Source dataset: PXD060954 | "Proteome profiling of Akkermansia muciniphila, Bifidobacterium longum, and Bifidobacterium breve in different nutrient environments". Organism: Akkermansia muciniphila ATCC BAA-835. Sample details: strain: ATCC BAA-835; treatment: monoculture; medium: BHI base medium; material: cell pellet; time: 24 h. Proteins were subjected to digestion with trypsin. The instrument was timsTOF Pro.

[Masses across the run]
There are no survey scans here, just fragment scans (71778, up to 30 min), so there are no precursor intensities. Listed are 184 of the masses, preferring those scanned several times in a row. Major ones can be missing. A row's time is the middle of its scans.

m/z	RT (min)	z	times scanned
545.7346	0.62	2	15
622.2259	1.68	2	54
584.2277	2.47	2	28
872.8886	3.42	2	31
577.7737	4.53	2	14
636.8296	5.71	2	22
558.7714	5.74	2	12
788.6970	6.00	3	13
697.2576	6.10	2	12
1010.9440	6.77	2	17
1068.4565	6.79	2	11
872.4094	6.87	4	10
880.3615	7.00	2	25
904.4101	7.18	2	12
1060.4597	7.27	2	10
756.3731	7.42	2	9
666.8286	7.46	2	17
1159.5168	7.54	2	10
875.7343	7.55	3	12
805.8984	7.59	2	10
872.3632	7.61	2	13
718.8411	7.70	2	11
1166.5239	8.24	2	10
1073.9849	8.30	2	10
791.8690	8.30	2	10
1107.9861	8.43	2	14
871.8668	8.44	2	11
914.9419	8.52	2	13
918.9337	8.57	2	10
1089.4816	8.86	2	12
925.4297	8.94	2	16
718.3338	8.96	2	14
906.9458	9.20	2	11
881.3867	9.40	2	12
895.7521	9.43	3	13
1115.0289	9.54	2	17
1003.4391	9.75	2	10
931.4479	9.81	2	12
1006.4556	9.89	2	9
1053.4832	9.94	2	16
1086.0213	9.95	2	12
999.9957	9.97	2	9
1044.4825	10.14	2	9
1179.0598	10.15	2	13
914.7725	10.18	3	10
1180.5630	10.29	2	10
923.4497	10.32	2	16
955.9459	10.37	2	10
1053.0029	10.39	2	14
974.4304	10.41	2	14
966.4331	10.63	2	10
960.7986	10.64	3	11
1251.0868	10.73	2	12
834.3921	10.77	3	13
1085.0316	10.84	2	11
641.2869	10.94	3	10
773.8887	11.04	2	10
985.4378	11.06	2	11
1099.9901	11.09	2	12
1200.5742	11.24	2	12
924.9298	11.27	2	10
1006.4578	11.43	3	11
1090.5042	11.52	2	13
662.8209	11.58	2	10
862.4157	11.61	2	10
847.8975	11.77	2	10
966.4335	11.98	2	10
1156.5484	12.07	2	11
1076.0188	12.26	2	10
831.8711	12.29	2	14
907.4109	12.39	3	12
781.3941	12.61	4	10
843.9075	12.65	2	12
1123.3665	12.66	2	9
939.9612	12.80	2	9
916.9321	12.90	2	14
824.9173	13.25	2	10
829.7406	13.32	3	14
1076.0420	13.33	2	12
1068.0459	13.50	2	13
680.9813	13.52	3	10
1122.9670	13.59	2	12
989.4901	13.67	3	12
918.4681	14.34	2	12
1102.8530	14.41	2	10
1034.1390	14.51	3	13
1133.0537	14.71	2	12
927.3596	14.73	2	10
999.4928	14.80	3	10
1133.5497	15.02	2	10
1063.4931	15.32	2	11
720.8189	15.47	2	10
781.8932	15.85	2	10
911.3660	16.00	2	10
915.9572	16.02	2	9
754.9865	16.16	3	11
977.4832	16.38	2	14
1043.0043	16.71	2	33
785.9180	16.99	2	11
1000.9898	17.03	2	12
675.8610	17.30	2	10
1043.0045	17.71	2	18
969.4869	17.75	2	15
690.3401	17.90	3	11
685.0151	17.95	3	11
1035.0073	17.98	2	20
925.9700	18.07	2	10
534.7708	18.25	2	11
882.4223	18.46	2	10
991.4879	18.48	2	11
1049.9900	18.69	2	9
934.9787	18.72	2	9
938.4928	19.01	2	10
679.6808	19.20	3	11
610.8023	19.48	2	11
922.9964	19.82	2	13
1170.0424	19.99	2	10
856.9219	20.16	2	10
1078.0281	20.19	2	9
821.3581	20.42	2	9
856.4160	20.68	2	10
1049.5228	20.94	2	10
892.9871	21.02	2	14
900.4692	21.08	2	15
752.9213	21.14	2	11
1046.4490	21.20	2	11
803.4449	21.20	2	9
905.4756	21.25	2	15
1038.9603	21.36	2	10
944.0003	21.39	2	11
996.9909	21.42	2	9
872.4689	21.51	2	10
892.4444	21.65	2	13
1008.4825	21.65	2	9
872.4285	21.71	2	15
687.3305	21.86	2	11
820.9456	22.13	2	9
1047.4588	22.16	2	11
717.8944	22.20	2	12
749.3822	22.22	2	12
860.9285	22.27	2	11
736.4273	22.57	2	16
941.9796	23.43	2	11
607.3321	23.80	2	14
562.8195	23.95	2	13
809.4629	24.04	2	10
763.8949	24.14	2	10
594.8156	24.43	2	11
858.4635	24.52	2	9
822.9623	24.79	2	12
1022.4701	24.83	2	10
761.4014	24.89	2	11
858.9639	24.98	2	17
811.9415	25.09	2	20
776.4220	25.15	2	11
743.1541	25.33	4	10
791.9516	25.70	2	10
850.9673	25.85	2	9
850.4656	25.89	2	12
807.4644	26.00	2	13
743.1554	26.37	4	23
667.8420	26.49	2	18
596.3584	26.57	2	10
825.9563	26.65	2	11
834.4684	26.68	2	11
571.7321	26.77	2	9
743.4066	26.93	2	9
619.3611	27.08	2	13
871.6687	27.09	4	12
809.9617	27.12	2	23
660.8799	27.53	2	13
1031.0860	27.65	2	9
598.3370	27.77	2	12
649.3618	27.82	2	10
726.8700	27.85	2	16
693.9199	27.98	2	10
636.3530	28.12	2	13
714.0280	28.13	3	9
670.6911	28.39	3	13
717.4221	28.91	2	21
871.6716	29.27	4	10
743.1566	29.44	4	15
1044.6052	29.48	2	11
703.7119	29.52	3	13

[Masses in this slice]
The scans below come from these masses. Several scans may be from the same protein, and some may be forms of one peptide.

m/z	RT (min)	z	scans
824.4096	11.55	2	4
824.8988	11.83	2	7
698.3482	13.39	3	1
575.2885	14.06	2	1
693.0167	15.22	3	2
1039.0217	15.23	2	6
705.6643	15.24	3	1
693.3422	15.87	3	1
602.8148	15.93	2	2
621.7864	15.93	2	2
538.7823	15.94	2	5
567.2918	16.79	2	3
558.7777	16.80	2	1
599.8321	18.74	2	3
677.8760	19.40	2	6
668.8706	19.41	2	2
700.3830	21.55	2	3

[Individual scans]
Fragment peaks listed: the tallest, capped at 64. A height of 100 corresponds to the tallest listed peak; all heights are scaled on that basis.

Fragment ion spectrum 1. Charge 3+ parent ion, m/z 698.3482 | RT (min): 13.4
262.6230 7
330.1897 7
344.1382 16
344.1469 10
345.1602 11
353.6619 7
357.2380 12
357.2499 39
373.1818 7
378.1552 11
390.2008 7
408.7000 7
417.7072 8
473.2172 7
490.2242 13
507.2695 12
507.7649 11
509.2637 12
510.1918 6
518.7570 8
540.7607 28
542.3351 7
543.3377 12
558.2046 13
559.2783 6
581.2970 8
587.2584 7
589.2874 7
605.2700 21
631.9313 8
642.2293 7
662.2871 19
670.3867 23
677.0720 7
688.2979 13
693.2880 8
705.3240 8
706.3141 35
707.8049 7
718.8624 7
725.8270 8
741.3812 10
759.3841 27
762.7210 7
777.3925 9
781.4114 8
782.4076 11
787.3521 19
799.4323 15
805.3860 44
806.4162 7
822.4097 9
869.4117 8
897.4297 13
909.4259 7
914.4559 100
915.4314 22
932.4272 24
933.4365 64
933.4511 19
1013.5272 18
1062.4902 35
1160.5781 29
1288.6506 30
First choice: KNNTM(+15.99)TVQFVDEQGQPIK, 99%
Source protein: Uncharacterized protein (Amuc_1569, B2ULK3)
Fragment ions:
  357.25 y3
  542.34 y5
  670.39 y6
  799.43 y7
  914.46 y8
  1013.53 y9
  507.27 y9²⁺
  1160.58 y10
  1288.65 y11
  605.27 b5
  706.31 b6
  353.66 b6²⁺
  805.39 b7
  933.45 b8
  540.76 b9²⁺
  781.41 y7-H2O
  782.41 y7-NH3
  897.43 y8-NH3
  587.26 b5-H2O
  688.30 b6-H2O
  915.43 b8-H2O
  1062.49 b9-H2O
  581.30 b10-H2O²⁺
  777.39 a7
  344.15 int(VDE)

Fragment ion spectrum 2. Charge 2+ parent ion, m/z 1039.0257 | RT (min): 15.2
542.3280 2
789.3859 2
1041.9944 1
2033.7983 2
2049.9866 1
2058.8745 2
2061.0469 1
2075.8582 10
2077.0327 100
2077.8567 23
First choice: KNNTMTVQFVDEQGQPIK, 60%
Source protein: Uncharacterized protein (Amuc_1569, B2ULK3), if the peptide is right
Fragment ions:
  542.33 y5
  789.39 b7
  2077.03 parent

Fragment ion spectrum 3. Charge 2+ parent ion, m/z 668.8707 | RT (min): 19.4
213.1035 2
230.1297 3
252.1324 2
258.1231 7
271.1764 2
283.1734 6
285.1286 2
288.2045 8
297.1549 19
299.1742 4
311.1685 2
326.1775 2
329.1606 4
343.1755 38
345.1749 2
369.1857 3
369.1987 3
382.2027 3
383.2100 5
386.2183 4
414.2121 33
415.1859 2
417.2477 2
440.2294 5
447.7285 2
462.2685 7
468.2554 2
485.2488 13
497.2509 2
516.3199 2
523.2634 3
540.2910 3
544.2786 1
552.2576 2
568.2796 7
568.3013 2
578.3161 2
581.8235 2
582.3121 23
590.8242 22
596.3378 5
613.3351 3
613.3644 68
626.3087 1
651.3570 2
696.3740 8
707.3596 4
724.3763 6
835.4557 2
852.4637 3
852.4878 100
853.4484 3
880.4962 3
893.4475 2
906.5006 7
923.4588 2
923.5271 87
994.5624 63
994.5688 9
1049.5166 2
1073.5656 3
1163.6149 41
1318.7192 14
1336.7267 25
First choice: GVWAAGT(-18.01)VPVEIR, 85%
Source protein: Uncharacterized protein (Amuc_1569, B2ULK3)
Fragment ions:
  288.20 y2
  417.25 y3
  613.36 y5
  852.49 y8
  923.53 y9
  462.27 y9²⁺
  994.57 y10
  590.82 y11²⁺
  343.18 b3
  414.21 b4
  485.25 b5
  724.38 b8
  271.18 y2-NH3
  596.34 y5-NH3
  906.50 y9-NH3
  1163.61 y11-NH3
  581.82 y11-H2O²⁺
  582.31 y11-NH3²⁺
  386.22 a4
  1336.73 parent
  230.13 int(WA-CO)
  258.12 int(WA)
  311.17 int(AGT(-18.01)V)
  329.16 int(WAA)

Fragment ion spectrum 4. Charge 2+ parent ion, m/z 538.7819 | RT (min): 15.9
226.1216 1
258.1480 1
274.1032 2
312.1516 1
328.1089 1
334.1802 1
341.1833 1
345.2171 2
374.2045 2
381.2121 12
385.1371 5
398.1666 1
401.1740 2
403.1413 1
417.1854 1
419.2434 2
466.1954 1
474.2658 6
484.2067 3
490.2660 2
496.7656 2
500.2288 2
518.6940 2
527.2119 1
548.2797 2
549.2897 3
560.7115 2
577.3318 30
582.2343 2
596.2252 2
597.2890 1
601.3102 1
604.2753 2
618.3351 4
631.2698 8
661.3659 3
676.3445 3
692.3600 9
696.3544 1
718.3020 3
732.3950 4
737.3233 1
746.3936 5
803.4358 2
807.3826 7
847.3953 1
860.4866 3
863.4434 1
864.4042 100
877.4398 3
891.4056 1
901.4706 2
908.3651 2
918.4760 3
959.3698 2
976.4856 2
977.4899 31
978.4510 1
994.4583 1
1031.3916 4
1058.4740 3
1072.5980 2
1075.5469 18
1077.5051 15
First choice: VIGDDPVFSK, 99%
Source protein: Uncharacterized protein (Amuc_1569, B2ULK3)
Fragment ions:
  381.21 y3
  577.33 y5
  692.36 y6
  807.38 y7
  864.40 y8
  977.49 y9
  500.23 b5
  597.29 b6
  696.35 b7
  312.15 int(DPV)
  385.14 int(GDDP)

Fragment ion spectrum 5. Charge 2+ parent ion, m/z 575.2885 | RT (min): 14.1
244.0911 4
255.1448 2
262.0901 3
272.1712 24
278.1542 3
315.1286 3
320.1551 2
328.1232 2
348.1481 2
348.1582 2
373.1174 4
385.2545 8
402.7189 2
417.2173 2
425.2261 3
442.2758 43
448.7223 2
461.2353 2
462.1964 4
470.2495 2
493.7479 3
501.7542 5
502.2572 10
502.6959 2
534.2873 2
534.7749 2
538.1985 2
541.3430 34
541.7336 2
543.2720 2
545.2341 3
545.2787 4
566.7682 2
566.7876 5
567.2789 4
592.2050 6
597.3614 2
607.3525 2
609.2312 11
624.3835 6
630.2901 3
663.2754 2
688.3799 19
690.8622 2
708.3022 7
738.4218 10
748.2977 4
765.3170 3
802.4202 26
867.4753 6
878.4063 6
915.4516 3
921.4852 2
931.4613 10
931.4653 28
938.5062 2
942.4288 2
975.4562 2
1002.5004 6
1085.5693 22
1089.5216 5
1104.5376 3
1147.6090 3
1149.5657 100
First choice: FAENM(+15.99)VGLPR, 99%
Source protein: Uncharacterized protein (Amuc_1569, B2ULK3)
Fragment ions:
  272.17 y2
  385.25 y3
  442.28 y4
  541.34 y5
  688.38 y6
  802.42 y7
  931.47 y8
  1002.50 y9
  501.75 y9²⁺
  348.16 b3
  462.20 b4
  609.23 b5
  708.30 b6
  765.32 b7
  878.41 b8
  975.46 b9
  255.14 y2-NH3
  624.38 y6-CH4SO
  738.42 y7-CH4SO
  938.51 y9-CH4SO
  545.23 b5-CH4SO
  592.21 b5-NH3
  748.30 b7-NH3
  1149.57 parent
  244.09 int(EN)
  315.13 int(AEN)
  417.22 int(M(+15.99)VGL)

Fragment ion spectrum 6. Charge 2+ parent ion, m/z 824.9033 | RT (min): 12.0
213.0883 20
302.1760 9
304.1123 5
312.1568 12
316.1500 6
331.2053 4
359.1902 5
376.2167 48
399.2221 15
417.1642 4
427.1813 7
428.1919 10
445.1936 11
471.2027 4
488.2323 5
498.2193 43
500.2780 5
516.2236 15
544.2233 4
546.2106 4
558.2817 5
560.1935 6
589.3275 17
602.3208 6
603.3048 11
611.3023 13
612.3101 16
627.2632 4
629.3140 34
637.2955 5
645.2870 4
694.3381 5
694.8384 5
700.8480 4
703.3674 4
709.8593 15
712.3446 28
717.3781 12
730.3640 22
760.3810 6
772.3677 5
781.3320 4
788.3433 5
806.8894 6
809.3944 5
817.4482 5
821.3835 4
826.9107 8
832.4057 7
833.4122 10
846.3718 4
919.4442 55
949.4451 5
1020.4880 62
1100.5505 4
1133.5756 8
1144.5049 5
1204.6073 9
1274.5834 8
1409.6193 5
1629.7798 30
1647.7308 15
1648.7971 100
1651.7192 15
First choice: ETVN(+0.98)ALTSDQNVTQK, 99%
Source protein: Uncharacterized protein (Amuc_1569, B2ULK3)
Fragment ions:
  376.22 y3
  589.33 y5
  717.38 y6
  832.41 y7
  919.44 y8
  1020.49 y9
  1133.58 y10
  1204.61 y11
  709.86 y13²⁺
  760.38 y14²⁺
  445.19 b4
  516.22 b5
  629.31 b6
  730.36 b7
  359.19 y3-NH3
  558.28 y10-H2O²⁺
  700.85 y13-H2O²⁺
  213.09 b2-H2O
  312.16 b3-H2O
  427.18 b4-H2O
  498.22 b5-H2O
  611.30 b6-H2O
  712.34 b7-H2O
  302.18 a3
  488.23 a5
  1648.80 parent
  304.11 int(TSD)
  316.15 int(TVN(+0.98))
  399.22 int(VN(+0.98)AL)

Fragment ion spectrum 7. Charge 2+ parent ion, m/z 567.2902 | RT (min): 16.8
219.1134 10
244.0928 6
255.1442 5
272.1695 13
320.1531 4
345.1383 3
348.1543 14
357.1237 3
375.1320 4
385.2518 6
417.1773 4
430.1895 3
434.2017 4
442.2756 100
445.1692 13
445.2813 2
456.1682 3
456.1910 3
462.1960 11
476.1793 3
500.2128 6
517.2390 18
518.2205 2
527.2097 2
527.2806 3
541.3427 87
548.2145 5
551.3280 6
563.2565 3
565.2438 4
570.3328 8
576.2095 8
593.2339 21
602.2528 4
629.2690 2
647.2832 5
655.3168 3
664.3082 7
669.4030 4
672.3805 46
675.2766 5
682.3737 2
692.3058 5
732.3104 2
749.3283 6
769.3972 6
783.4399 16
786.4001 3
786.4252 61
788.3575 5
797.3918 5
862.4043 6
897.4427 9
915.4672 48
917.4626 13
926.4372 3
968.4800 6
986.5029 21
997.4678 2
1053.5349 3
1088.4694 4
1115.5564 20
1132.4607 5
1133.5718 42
Compared with scan 5, the neutral mass is about 16.00 Da lighter. Shared peaks include that scan's b3, b4, y2, y3, y4 and y5. Moved by the same mass: scan 5's b5 to 593.23, b6 to 692.31, b7 to 749.33, b8 to 862.40, y6 to 672.38.
First choice: FAENMVGLPR, 99%
Source protein: Uncharacterized protein (Amuc_1569, B2ULK3)
Fragment ions:
  272.17 y2
  385.25 y3
  442.28 y4
  541.34 y5
  672.38 y6
  786.43 y7
  915.47 y8
  986.50 y9
  219.11 b2
  348.15 b3
  462.20 b4
  593.23 b5
  692.31 b6
  749.33 b7
  862.40 b8
  255.14 y2-NH3
  769.40 y7-NH3
  968.48 y9-H2O
  445.17 b4-NH3
  576.21 b5-NH3
  675.28 b6-NH3
  732.31 b7-NH3
  434.20 a4
  565.24 a5
  664.31 a6
  1133.57 parent
  244.09 int(EN)
  357.12 int(ENM-H2O)
  375.13 int(ENM)
Probable co-eluting peptide: YWNVGPQLR, 2+, precursor 566.80. Ions: b4 563.26, y5 570.33, y6 669.40, y7 783.44

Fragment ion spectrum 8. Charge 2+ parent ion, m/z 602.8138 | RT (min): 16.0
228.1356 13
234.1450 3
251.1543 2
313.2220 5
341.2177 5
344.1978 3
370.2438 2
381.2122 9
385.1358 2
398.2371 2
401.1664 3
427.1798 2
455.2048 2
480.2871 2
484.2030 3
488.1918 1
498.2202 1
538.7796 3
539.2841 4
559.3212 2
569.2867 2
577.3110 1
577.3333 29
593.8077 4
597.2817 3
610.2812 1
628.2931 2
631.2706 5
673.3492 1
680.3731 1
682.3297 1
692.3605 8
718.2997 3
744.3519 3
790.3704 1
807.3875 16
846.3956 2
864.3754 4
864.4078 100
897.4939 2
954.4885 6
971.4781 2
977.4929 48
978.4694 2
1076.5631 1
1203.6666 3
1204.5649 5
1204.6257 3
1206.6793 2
Compared with scan 4, this peptide measures about 128.06 Da heavier. The peaks in common include scan 4's y3, y5, y6, y7, y8 and y9. Moved by the same mass: scan 4's b5 to 628.29 (b7 here).
First choice: GAVIGDDPVFSK, 99%
Source protein: Uncharacterized protein (Amuc_1569, B2ULK3)
Fragment ions:
  234.15 y2
  381.21 y3
  577.33 y5
  692.36 y6
  807.39 y7
  864.41 y8
  977.49 y9
  1076.56 y10
  538.78 y10²⁺
  228.14 b3
  341.22 b4
  398.24 b5
  628.29 b7
  971.48 b10
  559.32 y5-H2O
  846.40 y8-H2O
  610.28 b7-H2O
  313.22 a4
  370.24 a5
  593.81 parent-H2O²⁺
  1204.63 parent
  344.20 int(PVF)
  385.14 int(GDDP)
  401.17 int(IGDD)
  427.18 int(DDPV)

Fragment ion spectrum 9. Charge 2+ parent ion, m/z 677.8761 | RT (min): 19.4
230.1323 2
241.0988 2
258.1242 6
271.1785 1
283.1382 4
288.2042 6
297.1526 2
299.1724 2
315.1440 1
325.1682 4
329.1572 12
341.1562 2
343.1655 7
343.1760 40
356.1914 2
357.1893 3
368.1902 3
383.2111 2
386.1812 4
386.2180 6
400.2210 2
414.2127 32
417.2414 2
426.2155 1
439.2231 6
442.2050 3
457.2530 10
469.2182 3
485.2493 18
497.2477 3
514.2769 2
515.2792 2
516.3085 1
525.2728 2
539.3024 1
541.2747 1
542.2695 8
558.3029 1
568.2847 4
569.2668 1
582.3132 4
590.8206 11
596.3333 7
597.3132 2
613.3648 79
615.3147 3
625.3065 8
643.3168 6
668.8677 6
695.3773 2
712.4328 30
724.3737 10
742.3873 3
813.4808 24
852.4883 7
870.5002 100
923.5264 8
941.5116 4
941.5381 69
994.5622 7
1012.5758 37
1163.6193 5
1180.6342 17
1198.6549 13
Against scan 3, the neutral mass is about 18.01 Da heavier. Shared peaks include that scan's b3, b4, b5, y2, y3 and y5. Shifted by that mass: that scan's b8 to 742.39, y8 to 870.50, y9 to 941.54, y10 to 1012.58.
First choice: GVWAAGTVPVEIR, 99%
Source protein: Uncharacterized protein (Amuc_1569, B2ULK3)
Fragment ions:
  288.20 y2
  417.24 y3
  516.31 y4
  613.36 y5
  712.43 y6
  813.48 y7
  870.50 y8
  941.54 y9
  1012.58 y10
  1198.65 y11
  343.18 b3
  414.21 b4
  485.25 b5
  542.27 b6
  643.32 b7
  742.39 b8
  1180.63 b12
  271.18 y2-NH3
  400.22 y3-NH3
  596.33 y5-NH3
  852.49 y8-H2O
  923.53 y9-H2O
  994.56 y10-H2O
  590.82 y11-H2O²⁺
  325.17 b3-H2O
  625.31 b7-H2O
  724.37 b8-H2O
  386.22 a4
  457.25 a5
  514.28 a6
  668.87 parent-H2O²⁺
  258.12 int(WA)
  329.16 int(WAA)
  357.19 int(VWA)
  386.18 int(WAAG)

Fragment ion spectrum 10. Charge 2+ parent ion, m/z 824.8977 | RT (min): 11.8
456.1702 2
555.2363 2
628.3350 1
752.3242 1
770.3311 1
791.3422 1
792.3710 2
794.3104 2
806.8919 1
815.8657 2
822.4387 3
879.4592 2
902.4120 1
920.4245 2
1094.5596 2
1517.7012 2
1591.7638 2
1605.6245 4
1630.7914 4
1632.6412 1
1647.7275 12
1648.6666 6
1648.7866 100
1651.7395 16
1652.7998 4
First choice: unassigned

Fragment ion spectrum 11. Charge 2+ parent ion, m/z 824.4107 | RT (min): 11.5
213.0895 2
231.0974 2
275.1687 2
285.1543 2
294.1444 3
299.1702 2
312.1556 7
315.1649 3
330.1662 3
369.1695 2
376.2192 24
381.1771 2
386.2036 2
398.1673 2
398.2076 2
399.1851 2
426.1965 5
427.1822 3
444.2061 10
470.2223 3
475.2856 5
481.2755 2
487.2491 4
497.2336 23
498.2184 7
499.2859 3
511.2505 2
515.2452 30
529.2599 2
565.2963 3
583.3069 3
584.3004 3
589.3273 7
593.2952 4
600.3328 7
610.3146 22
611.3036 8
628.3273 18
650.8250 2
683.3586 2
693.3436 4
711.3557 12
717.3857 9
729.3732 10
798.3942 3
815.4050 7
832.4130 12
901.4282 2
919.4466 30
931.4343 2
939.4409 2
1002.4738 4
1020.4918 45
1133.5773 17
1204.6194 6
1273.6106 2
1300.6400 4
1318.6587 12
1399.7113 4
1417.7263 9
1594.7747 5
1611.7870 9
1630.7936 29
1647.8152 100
Relative to scan 6, the neutral mass is about 0.99 Da lighter. Recurring here: scan 6's y3, y5, y6, y7, y8, y9, y10 and y11. Moved by the same mass: scan 6's b4 to 444.21, b5 to 515.25, b6 to 628.33, b7 to 729.37.
First choice: ETVNALTSDQNVTQK, 99%
Source protein: Uncharacterized protein (Amuc_1569, B2ULK3)
Fragment ions:
  275.17 y2
  376.22 y3
  475.29 y4
  589.33 y5
  717.39 y6
  832.41 y7
  919.45 y8
  1020.49 y9
  1133.58 y10
  1204.62 y11
  1318.66 y12
  1417.73 y13
  231.10 b2
  330.17 b3
  444.21 b4
  515.25 b5
  628.33 b6
  729.37 b7
  931.43 b9
  901.43 y8-H2O
  1002.47 y9-H2O
  1300.64 y12-H2O
  650.83 y12-H2O²⁺
  1399.71 y13-H2O
  213.09 b2-H2O
  312.16 b3-H2O
  426.20 b4-H2O
  427.18 b4-NH3
  497.23 b5-H2O
  498.22 b5-NH3
  610.31 b6-H2O
  611.30 b6-NH3
  798.39 b8-H2O
  487.25 a5
  600.33 a6
  815.41 parent-H2O²⁺
  1647.82 parent
  285.15 int(VNA)
  299.17 int(NAL)
  315.16 int(TVN)
  386.20 int(TVNA)

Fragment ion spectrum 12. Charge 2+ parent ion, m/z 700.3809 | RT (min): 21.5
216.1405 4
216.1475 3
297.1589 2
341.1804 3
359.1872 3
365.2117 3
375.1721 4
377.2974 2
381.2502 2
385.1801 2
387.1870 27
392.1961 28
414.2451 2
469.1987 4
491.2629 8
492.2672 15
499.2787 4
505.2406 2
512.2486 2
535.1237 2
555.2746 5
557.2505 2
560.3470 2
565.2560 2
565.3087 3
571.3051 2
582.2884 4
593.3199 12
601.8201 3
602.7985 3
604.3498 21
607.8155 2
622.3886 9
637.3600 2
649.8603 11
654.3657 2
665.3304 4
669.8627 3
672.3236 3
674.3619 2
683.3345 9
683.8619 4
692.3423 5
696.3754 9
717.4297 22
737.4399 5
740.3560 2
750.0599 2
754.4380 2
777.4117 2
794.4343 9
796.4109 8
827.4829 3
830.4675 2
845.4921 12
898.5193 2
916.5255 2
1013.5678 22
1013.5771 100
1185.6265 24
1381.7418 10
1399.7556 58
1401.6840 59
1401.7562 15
First choice: TIGDPAQLLVNMK, 99%
Source protein: Uncharacterized protein (Amuc_1569, B2ULK3)
Fragment ions:
  392.20 y3
  491.26 y4
  604.35 y5
  717.43 y6
  845.49 y7
  916.53 y8
  1013.58 y9
  1185.63 y11
  593.32 y11²⁺
  649.86 y12²⁺
  387.19 b4
  555.27 b6
  683.33 b7
  796.41 b8
  375.17 y3-NH3
  665.33 b7-H2O
  1399.76 parent
  622.39 int(PAQLLV)

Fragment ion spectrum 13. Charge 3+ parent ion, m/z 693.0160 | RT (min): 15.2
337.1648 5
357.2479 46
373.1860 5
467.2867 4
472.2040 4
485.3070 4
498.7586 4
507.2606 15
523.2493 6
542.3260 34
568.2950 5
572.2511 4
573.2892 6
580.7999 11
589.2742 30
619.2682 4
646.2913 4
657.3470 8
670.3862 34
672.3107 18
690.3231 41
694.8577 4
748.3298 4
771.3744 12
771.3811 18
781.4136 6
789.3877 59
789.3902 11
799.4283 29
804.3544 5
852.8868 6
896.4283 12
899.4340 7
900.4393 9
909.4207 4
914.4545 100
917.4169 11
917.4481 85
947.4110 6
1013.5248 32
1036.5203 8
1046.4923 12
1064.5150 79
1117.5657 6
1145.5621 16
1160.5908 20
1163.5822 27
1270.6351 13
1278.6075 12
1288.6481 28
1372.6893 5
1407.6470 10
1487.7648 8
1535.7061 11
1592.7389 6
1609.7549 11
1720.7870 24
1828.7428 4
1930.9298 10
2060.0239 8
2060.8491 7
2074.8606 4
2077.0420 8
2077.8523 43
Against scan 1, this peptide measures about 16.00 Da lighter. Recurring here: scan 1's y5, y6, y7, y8, y9, y9²⁺, y10 and y11. Moved by the same mass: that scan's b5 to 589.27, b6 to 690.32, b7 to 789.39, b8 to 917.45.
First choice: KNNTMTVQFVDEQGQPIK, 99%
Source protein: Uncharacterized protein (Amuc_1569, B2ULK3)
Fragment ions:
  357.25 y3
  485.31 y4
  542.33 y5
  670.39 y6
  799.43 y7
  914.45 y8
  1013.52 y9
  507.26 y9²⁺
  1160.59 y10
  580.80 y10²⁺
  1288.65 y11
  589.27 b5
  690.32 b6
  789.39 b7
  917.45 b8
  1064.52 b9
  1163.58 b10
  1278.61 b11
  1407.65 b12
  1535.71 b13
  1592.74 b14
  1720.79 b15
  909.42 b16²⁺
  1930.93 b17
  781.41 y7-H2O
  1270.64 y11-H2O
  572.25 b5-NH3
  672.31 b6-H2O
  771.38 b7-H2O
  899.43 b8-H2O
  1145.56 b10-H2O
  573.29 b10-H2O²⁺
  1036.52 a9
  2077.04 parent
  472.20 int(VDEQ)

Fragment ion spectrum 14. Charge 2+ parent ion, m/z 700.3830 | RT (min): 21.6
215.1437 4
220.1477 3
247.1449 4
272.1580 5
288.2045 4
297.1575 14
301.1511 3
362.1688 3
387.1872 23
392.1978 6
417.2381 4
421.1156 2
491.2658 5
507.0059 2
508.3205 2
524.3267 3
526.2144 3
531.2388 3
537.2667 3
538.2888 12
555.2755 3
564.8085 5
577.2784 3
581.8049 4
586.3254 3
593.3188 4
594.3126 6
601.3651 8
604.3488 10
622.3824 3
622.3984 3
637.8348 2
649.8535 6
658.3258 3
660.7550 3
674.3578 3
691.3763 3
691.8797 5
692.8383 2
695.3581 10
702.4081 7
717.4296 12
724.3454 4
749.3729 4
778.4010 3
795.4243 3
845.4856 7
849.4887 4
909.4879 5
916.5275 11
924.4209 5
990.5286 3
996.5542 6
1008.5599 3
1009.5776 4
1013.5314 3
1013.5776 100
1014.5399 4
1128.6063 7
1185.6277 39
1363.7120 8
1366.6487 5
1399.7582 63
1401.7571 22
Same precursor as scan 12 and at about the same time. The peaks in common include that scan's y5, y6, y7, y8, y9, y11, y11²⁺ and y12²⁺.
First choice: TIGDPAQLLVNMK, 99%
Source protein: Uncharacterized protein (Amuc_1569, B2ULK3)
Fragment ions:
  392.20 y3
  491.27 y4
  604.35 y5
  717.43 y6
  845.49 y7
  916.53 y8
  1013.58 y9
  1128.61 y10
  564.81 y10²⁺
  1185.63 y11
  593.32 y11²⁺
  649.85 y12²⁺
  272.16 b3
  387.19 b4
  555.28 b6
  909.49 b9
  1008.56 b10
  996.55 y9-NH3
  537.27 b6-H2O
  778.40 b8-H2O
  691.38 parent-H2O²⁺
  691.88 parent-NH3²⁺
  1399.76 parent
  297.16 int(PAQ)

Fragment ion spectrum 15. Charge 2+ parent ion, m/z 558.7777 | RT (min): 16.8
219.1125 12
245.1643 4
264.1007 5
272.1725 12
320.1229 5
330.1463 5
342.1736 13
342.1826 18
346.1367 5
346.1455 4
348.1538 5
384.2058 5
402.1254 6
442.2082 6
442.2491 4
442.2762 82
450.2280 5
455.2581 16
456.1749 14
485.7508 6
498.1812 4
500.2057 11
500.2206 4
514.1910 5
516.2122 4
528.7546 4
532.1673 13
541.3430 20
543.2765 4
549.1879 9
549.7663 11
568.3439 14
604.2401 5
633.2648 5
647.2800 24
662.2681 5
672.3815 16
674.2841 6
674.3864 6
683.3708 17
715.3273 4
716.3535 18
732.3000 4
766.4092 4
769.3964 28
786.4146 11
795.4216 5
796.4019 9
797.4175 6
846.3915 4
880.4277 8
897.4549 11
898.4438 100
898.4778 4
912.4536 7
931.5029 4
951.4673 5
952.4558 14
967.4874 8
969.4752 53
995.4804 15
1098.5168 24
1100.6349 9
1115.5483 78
Compared with scan 7, the neutral mass is about 17.03 Da lighter. The peaks in common include that scan's b2, b3, y2, y4, y5 and y6. Shifted by that mass: scan 7's b7 to 732.30, y7 to 769.40, y8 to 898.44, y9 to 969.48.
First choice: FAEN(-17.03)MVGLPR, 75%
Source protein: Uncharacterized protein (Amuc_1569, B2ULK3), if the peptide is right
Fragment ions:
  272.17 y2
  442.28 y4
  541.34 y5
  672.38 y6
  769.40 y7
  898.44 y8
  969.48 y9
  219.11 b2
  348.15 b3
  732.30 b7
  880.43 y8-H2O
  951.47 y9-H2O
  952.46 y9-NH3
  330.15 b3-H2O
  549.77 parent-H2O²⁺

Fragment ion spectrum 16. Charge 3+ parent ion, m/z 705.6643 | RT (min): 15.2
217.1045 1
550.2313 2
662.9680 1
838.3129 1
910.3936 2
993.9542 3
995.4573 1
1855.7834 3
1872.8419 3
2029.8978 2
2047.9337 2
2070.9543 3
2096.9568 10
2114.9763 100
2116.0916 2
First choice: KNNTMTVQFVDEQGQPIK and a calcium ion in place of two protons (+37.947 Da), position not fixed by the fragments, 40%
Source protein: Uncharacterized protein (Amuc_1569, B2ULK3), if the peptide is right
Fragment ions:
  1872.84 y16
  993.95 y17²⁺
  662.97 y17³⁺
  1855.78 b16
  2114.98 parent

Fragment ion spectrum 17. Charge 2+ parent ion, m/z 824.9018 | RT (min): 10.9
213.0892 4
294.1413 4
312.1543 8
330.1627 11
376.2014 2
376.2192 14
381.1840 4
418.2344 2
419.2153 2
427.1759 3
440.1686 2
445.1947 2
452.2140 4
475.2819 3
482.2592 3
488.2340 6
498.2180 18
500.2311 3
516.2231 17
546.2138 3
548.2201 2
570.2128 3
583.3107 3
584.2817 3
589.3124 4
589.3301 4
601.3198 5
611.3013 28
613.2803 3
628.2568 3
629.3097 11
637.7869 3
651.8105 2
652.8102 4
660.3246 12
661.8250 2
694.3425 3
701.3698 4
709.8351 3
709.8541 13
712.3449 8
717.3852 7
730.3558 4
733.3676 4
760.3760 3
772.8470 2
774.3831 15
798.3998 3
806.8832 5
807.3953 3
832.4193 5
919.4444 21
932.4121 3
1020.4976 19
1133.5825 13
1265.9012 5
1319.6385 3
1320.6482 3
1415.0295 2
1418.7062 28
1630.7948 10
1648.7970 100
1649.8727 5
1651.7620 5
Same precursor as scan 6. Recurring here: scan 6's y5, y6, y7, y8, y9, y10, y13²⁺ and y14²⁺.
First choice: ETVN(+0.98)ALTSDQNVTQK, 99%
Source protein: Uncharacterized protein (Amuc_1569, B2ULK3)
Fragment ions:
  376.22 y3
  475.28 y4
  589.33 y5
  717.39 y6
  832.42 y7
  919.44 y8
  1020.50 y9
  1133.58 y10
  1319.64 y12
  660.32 y12²⁺
  1418.71 y13
  709.85 y13²⁺
  760.38 y14²⁺
  330.16 b3
  445.19 b4
  516.22 b5
  629.31 b6
  730.36 b7
  932.41 b9
  651.81 y12-NH3²⁺
  213.09 b2-H2O
  312.15 b3-H2O
  427.18 b4-H2O
  498.22 b5-H2O
  611.30 b6-H2O
  712.34 b7-H2O
  488.23 a5
  601.32 a6
  1648.80 parent
  1320.65 y12 M+1

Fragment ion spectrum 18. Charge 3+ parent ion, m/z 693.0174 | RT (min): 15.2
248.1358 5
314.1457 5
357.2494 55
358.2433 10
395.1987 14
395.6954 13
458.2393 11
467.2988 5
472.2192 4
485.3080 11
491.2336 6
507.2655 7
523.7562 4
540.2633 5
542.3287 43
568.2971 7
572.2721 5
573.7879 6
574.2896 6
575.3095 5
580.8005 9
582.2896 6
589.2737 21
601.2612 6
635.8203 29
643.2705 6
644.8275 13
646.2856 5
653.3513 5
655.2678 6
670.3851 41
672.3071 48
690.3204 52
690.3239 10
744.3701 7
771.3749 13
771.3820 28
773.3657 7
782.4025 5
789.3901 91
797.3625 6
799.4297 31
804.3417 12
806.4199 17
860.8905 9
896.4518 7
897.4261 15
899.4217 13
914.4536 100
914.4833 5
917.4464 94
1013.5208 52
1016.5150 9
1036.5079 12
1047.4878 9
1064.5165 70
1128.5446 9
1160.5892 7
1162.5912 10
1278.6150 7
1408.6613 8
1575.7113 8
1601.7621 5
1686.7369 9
The same precursor as scan 13 and at about the same time. Shared peaks include scan 13's y5, y6, y7, y8, y9, y9²⁺, y10 and y10²⁺.
First choice: KNNTMTVQFVDEQGQPIK, 99%
Source protein: Uncharacterized protein (Amuc_1569, B2ULK3)
Fragment ions:
  357.25 y3
  485.31 y4
  542.33 y5
  670.39 y6
  799.43 y7
  914.45 y8
  1013.52 y9
  507.27 y9²⁺
  1160.59 y10
  580.80 y10²⁺
  644.83 y11²⁺
  574.29 y15³⁺
  458.24 b4
  589.27 b5
  690.32 b6
  789.39 b7
  395.20 b7²⁺
  917.45 b8
  1064.52 b9
  582.29 b10²⁺
  1278.62 b11
  860.89 b15²⁺
  467.30 y4-H2O
  653.35 y6-NH3
  782.40 y7-NH3
  896.45 y8-H2O
  897.43 y8-NH3
  635.82 y11-H2O²⁺
  672.31 b6-H2O
  771.38 b7-H2O
  1047.49 b9-NH3
  523.76 b9-H2O²⁺
  573.79 b10-NH3²⁺
  1575.71 b14-NH3
  314.15 int(QGQ)

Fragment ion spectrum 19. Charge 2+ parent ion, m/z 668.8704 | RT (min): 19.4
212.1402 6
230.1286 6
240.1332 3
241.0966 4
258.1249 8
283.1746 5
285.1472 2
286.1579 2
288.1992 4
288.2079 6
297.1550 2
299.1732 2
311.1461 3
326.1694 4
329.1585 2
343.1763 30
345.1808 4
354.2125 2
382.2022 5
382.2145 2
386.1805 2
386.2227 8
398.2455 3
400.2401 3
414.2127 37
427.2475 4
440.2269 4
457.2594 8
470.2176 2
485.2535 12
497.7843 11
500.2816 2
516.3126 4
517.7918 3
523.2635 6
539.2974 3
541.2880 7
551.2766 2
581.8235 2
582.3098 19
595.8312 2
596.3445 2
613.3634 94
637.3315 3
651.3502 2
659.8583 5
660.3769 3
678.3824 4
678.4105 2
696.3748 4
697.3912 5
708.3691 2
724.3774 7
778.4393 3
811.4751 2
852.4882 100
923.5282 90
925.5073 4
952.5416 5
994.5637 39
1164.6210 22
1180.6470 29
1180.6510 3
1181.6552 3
Same precursor as scan 3 and at about the same time. The peaks in common include scan 3's b4, b5, b8, y2, y5, y8, y9 and y10.
First choice: GVWAAGT(-18.01)VPVEIR, 85%
Source protein: Uncharacterized protein (Amuc_1569, B2ULK3)
Fragment ions:
  288.20 y2
  516.31 y4
  613.36 y5
  398.25 y7²⁺
  852.49 y8
  923.53 y9
  994.56 y10
  497.78 y10²⁺
  1180.65 y11
  343.18 b3
  414.21 b4
  485.25 b5
  724.38 b8
  596.34 y5-NH3
  778.44 y7-NH3
  581.82 y11-H2O²⁺
  582.31 y11-NH3²⁺
  659.86 parent-H2O²⁺
  230.13 int(WA-CO)
  240.13 int(GT(-18.01)V)
  258.12 int(WA)
  326.17 int(PVE)
  329.16 int(WAA)
  386.18 int(WAAG)
  1181.66 y11 M+1

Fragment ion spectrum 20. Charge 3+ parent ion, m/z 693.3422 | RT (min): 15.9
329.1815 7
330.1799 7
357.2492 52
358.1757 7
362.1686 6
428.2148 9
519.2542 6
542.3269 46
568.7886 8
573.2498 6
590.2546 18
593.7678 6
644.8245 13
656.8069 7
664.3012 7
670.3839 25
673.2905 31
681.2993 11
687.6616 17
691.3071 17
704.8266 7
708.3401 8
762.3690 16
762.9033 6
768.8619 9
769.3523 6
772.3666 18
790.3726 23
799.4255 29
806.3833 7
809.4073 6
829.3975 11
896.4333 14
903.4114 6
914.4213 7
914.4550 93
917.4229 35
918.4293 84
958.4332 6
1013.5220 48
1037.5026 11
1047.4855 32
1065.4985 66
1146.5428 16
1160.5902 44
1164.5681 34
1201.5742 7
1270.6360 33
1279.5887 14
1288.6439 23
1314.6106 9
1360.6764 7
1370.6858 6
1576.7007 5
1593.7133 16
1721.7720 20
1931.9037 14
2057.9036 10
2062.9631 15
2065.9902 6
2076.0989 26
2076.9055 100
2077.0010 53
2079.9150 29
Relative to scan 18, the neutral mass is about 0.97 Da heavier. Recurring here: that scan's y3, y5, y6, y7, y8, y9, y10 and y11²⁺. Moved by the same mass: that scan's b5 to 590.25, b6 to 691.31, b7 to 790.37, b8 to 918.43, b9 to 1065.50.
First choice: KNN(+0.98)TMTVQFVDEQGQPIK, 55%; else KN(+0.98)NTMTVQFVDEQGQPIK, 45%
The site of the modification is ambiguous.
Source protein: Uncharacterized protein (Amuc_1569, B2ULK3)
Fragment ions (top candidate):
  357.25 y3
  542.33 y5
  670.38 y6
  799.43 y7
  914.46 y8
  1013.52 y9
  1160.59 y10
  1288.64 y11
  644.82 y11²⁺
  358.18 b3
  590.25 b5
  691.31 b6
  790.37 b7
  918.43 b8
  1065.50 b9
  1164.57 b10
  1279.59 b11
  704.83 b12²⁺
  1593.71 b14
  1721.77 b15
  1931.90 b17
  896.43 y8-H2O
  1270.64 y11-H2O
  1370.69 y12-NH3
  673.29 b6-H2O
  772.37 b7-H2O
  1047.49 b9-H2O
  1146.54 b10-H2O
  1576.70 b14-NH3
  330.18 a3
  1037.50 a9
  687.66 parent-NH3³⁺
  329.18 int(TVQ)
  362.17 int(FVD)

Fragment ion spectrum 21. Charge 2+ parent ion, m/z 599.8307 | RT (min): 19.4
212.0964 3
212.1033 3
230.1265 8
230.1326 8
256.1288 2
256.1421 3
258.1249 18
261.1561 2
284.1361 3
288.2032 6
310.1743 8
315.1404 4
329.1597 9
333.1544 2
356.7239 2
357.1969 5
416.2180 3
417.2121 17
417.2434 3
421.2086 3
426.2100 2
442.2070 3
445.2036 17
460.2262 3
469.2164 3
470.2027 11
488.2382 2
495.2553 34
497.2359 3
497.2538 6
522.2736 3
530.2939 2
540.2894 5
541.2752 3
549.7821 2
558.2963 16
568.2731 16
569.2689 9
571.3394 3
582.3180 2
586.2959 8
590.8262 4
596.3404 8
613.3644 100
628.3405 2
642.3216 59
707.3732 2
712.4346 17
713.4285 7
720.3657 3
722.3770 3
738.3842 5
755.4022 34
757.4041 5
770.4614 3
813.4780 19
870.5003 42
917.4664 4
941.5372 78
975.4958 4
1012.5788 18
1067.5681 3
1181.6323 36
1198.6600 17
Relative to scan 9, the neutral mass is about 156.09 Da lighter. Shared peaks include scan 9's y2, y3, y5, y6, y7, y8, y9 and y10. Shifted by that mass: that scan's b4 to 258.12 (b2 here), b5 to 329.16 (b3 here), b8 to 586.30 (b6 here).
First choice: WAAGTVPVEIR, 99%
Source protein: Uncharacterized protein (Amuc_1569, B2ULK3)
Fragment ions:
  288.20 y2
  417.24 y3
  613.36 y5
  712.43 y6
  356.72 y6²⁺
  813.48 y7
  870.50 y8
  941.54 y9
  1012.58 y10
  258.12 b2
  329.16 b3
  586.30 b6
  596.34 y5-NH3
  469.22 b5-H2O
  230.13 a2
  590.83 parent-H2O²⁺
  1198.66 parent

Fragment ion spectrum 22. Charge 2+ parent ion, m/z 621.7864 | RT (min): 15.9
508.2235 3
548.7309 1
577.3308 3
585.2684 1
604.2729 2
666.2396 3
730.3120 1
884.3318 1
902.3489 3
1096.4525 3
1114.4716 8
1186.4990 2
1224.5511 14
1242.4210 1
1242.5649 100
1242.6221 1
First choice: GAVIGDDPVFSK with a calcium ion in place of two protons (+37.947 Da); the site is not settled, 40%
Source protein: Uncharacterized protein (Amuc_1569, B2ULK3), if the peptide is right
Fragment ions:
  577.33 y5
  730.31 y6
  902.35 y8
  508.22 y9²⁺
  666.24 b7
  1096.45 b11
  884.33 y8-H2O
  1242.56 parent

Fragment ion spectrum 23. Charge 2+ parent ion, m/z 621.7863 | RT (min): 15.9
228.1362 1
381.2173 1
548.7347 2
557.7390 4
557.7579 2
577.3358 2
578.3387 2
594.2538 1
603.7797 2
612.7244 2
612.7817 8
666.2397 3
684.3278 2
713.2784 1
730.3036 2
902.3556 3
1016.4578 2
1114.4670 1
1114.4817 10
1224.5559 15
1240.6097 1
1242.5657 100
First choice: GAVIGDDPVFSK and a calcium ion in place of two protons (+37.947 Da), position not fixed by the fragments, 40%
Source protein: Uncharacterized protein (Amuc_1569, B2ULK3), if the peptide is right
Fragment ions:
  381.22 y3
  577.34 y5
  730.30 y6
  902.36 y8
  557.76 y10²⁺
  228.14 b3
  666.24 b7
  713.28 y6-NH3
  612.78 parent-H2O²⁺
  1242.57 parent

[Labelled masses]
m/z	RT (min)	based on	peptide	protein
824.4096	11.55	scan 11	ETVNALTSDQNVTQK	Uncharacterized protein (B2ULK3)
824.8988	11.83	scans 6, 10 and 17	ETVN(+0.98)ALTSDQNVTQK	Uncharacterized protein (B2ULK3)
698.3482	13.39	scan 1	KNNTM(+15.99)TVQFVDEQGQPIK	Uncharacterized protein (B2ULK3)
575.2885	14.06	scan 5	FAENM(+15.99)VGLPR	Uncharacterized protein (B2ULK3)
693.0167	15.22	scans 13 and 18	KNNTMTVQFVDEQGQPIK	Uncharacterized protein (B2ULK3)
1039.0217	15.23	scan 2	KNNTMTVQFVDEQGQPIK (uncertain)	Uncharacterized protein (B2ULK3), if the peptide is right
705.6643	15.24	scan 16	KNNTMTVQFVDEQGQPIK with a calcium ion in place of two protons (+37.947 Da); the site is not settled (only a guess)	Uncharacterized protein (B2ULK3), if the peptide is right
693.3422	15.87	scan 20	KNN(+0.98)TMTVQFVDEQGQPIK (site uncertain)	Uncharacterized protein (B2ULK3)
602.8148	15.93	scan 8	GAVIGDDPVFSK	Uncharacterized protein (B2ULK3)
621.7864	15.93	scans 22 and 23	GAVIGDDPVFSK plus a calcium ion in place of two protons (+37.947 Da), site not determined (only a guess)	Uncharacterized protein (B2ULK3), if the peptide is right
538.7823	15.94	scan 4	VIGDDPVFSK	Uncharacterized protein (B2ULK3)
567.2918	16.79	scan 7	FAENMVGLPR	Uncharacterized protein (B2ULK3)
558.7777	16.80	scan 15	FAEN(-17.03)MVGLPR (uncertain)	Uncharacterized protein (B2ULK3), if the peptide is right
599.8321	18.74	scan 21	WAAGTVPVEIR	Uncharacterized protein (B2ULK3)
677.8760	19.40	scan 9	GVWAAGTVPVEIR	Uncharacterized protein (B2ULK3)
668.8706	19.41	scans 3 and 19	GVWAAGT(-18.01)VPVEIR	Uncharacterized protein (B2ULK3)
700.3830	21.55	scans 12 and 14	TIGDPAQLLVNMK	Uncharacterized protein (B2ULK3)

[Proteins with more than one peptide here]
- Scans 1, 3, 4, 5, 6, 7, 8, 9, 11, 12, 13, 14, 17, 18, 19, 20 and 21: 8 peptides of Uncharacterized protein (Amuc_1569, B2ULK3). These scans cover residues 23-37, 42-51, 71-82, 88-100 and 103-133 of its 173 residues. Scans 2, 15, 16, 22 and 23 may belong here too.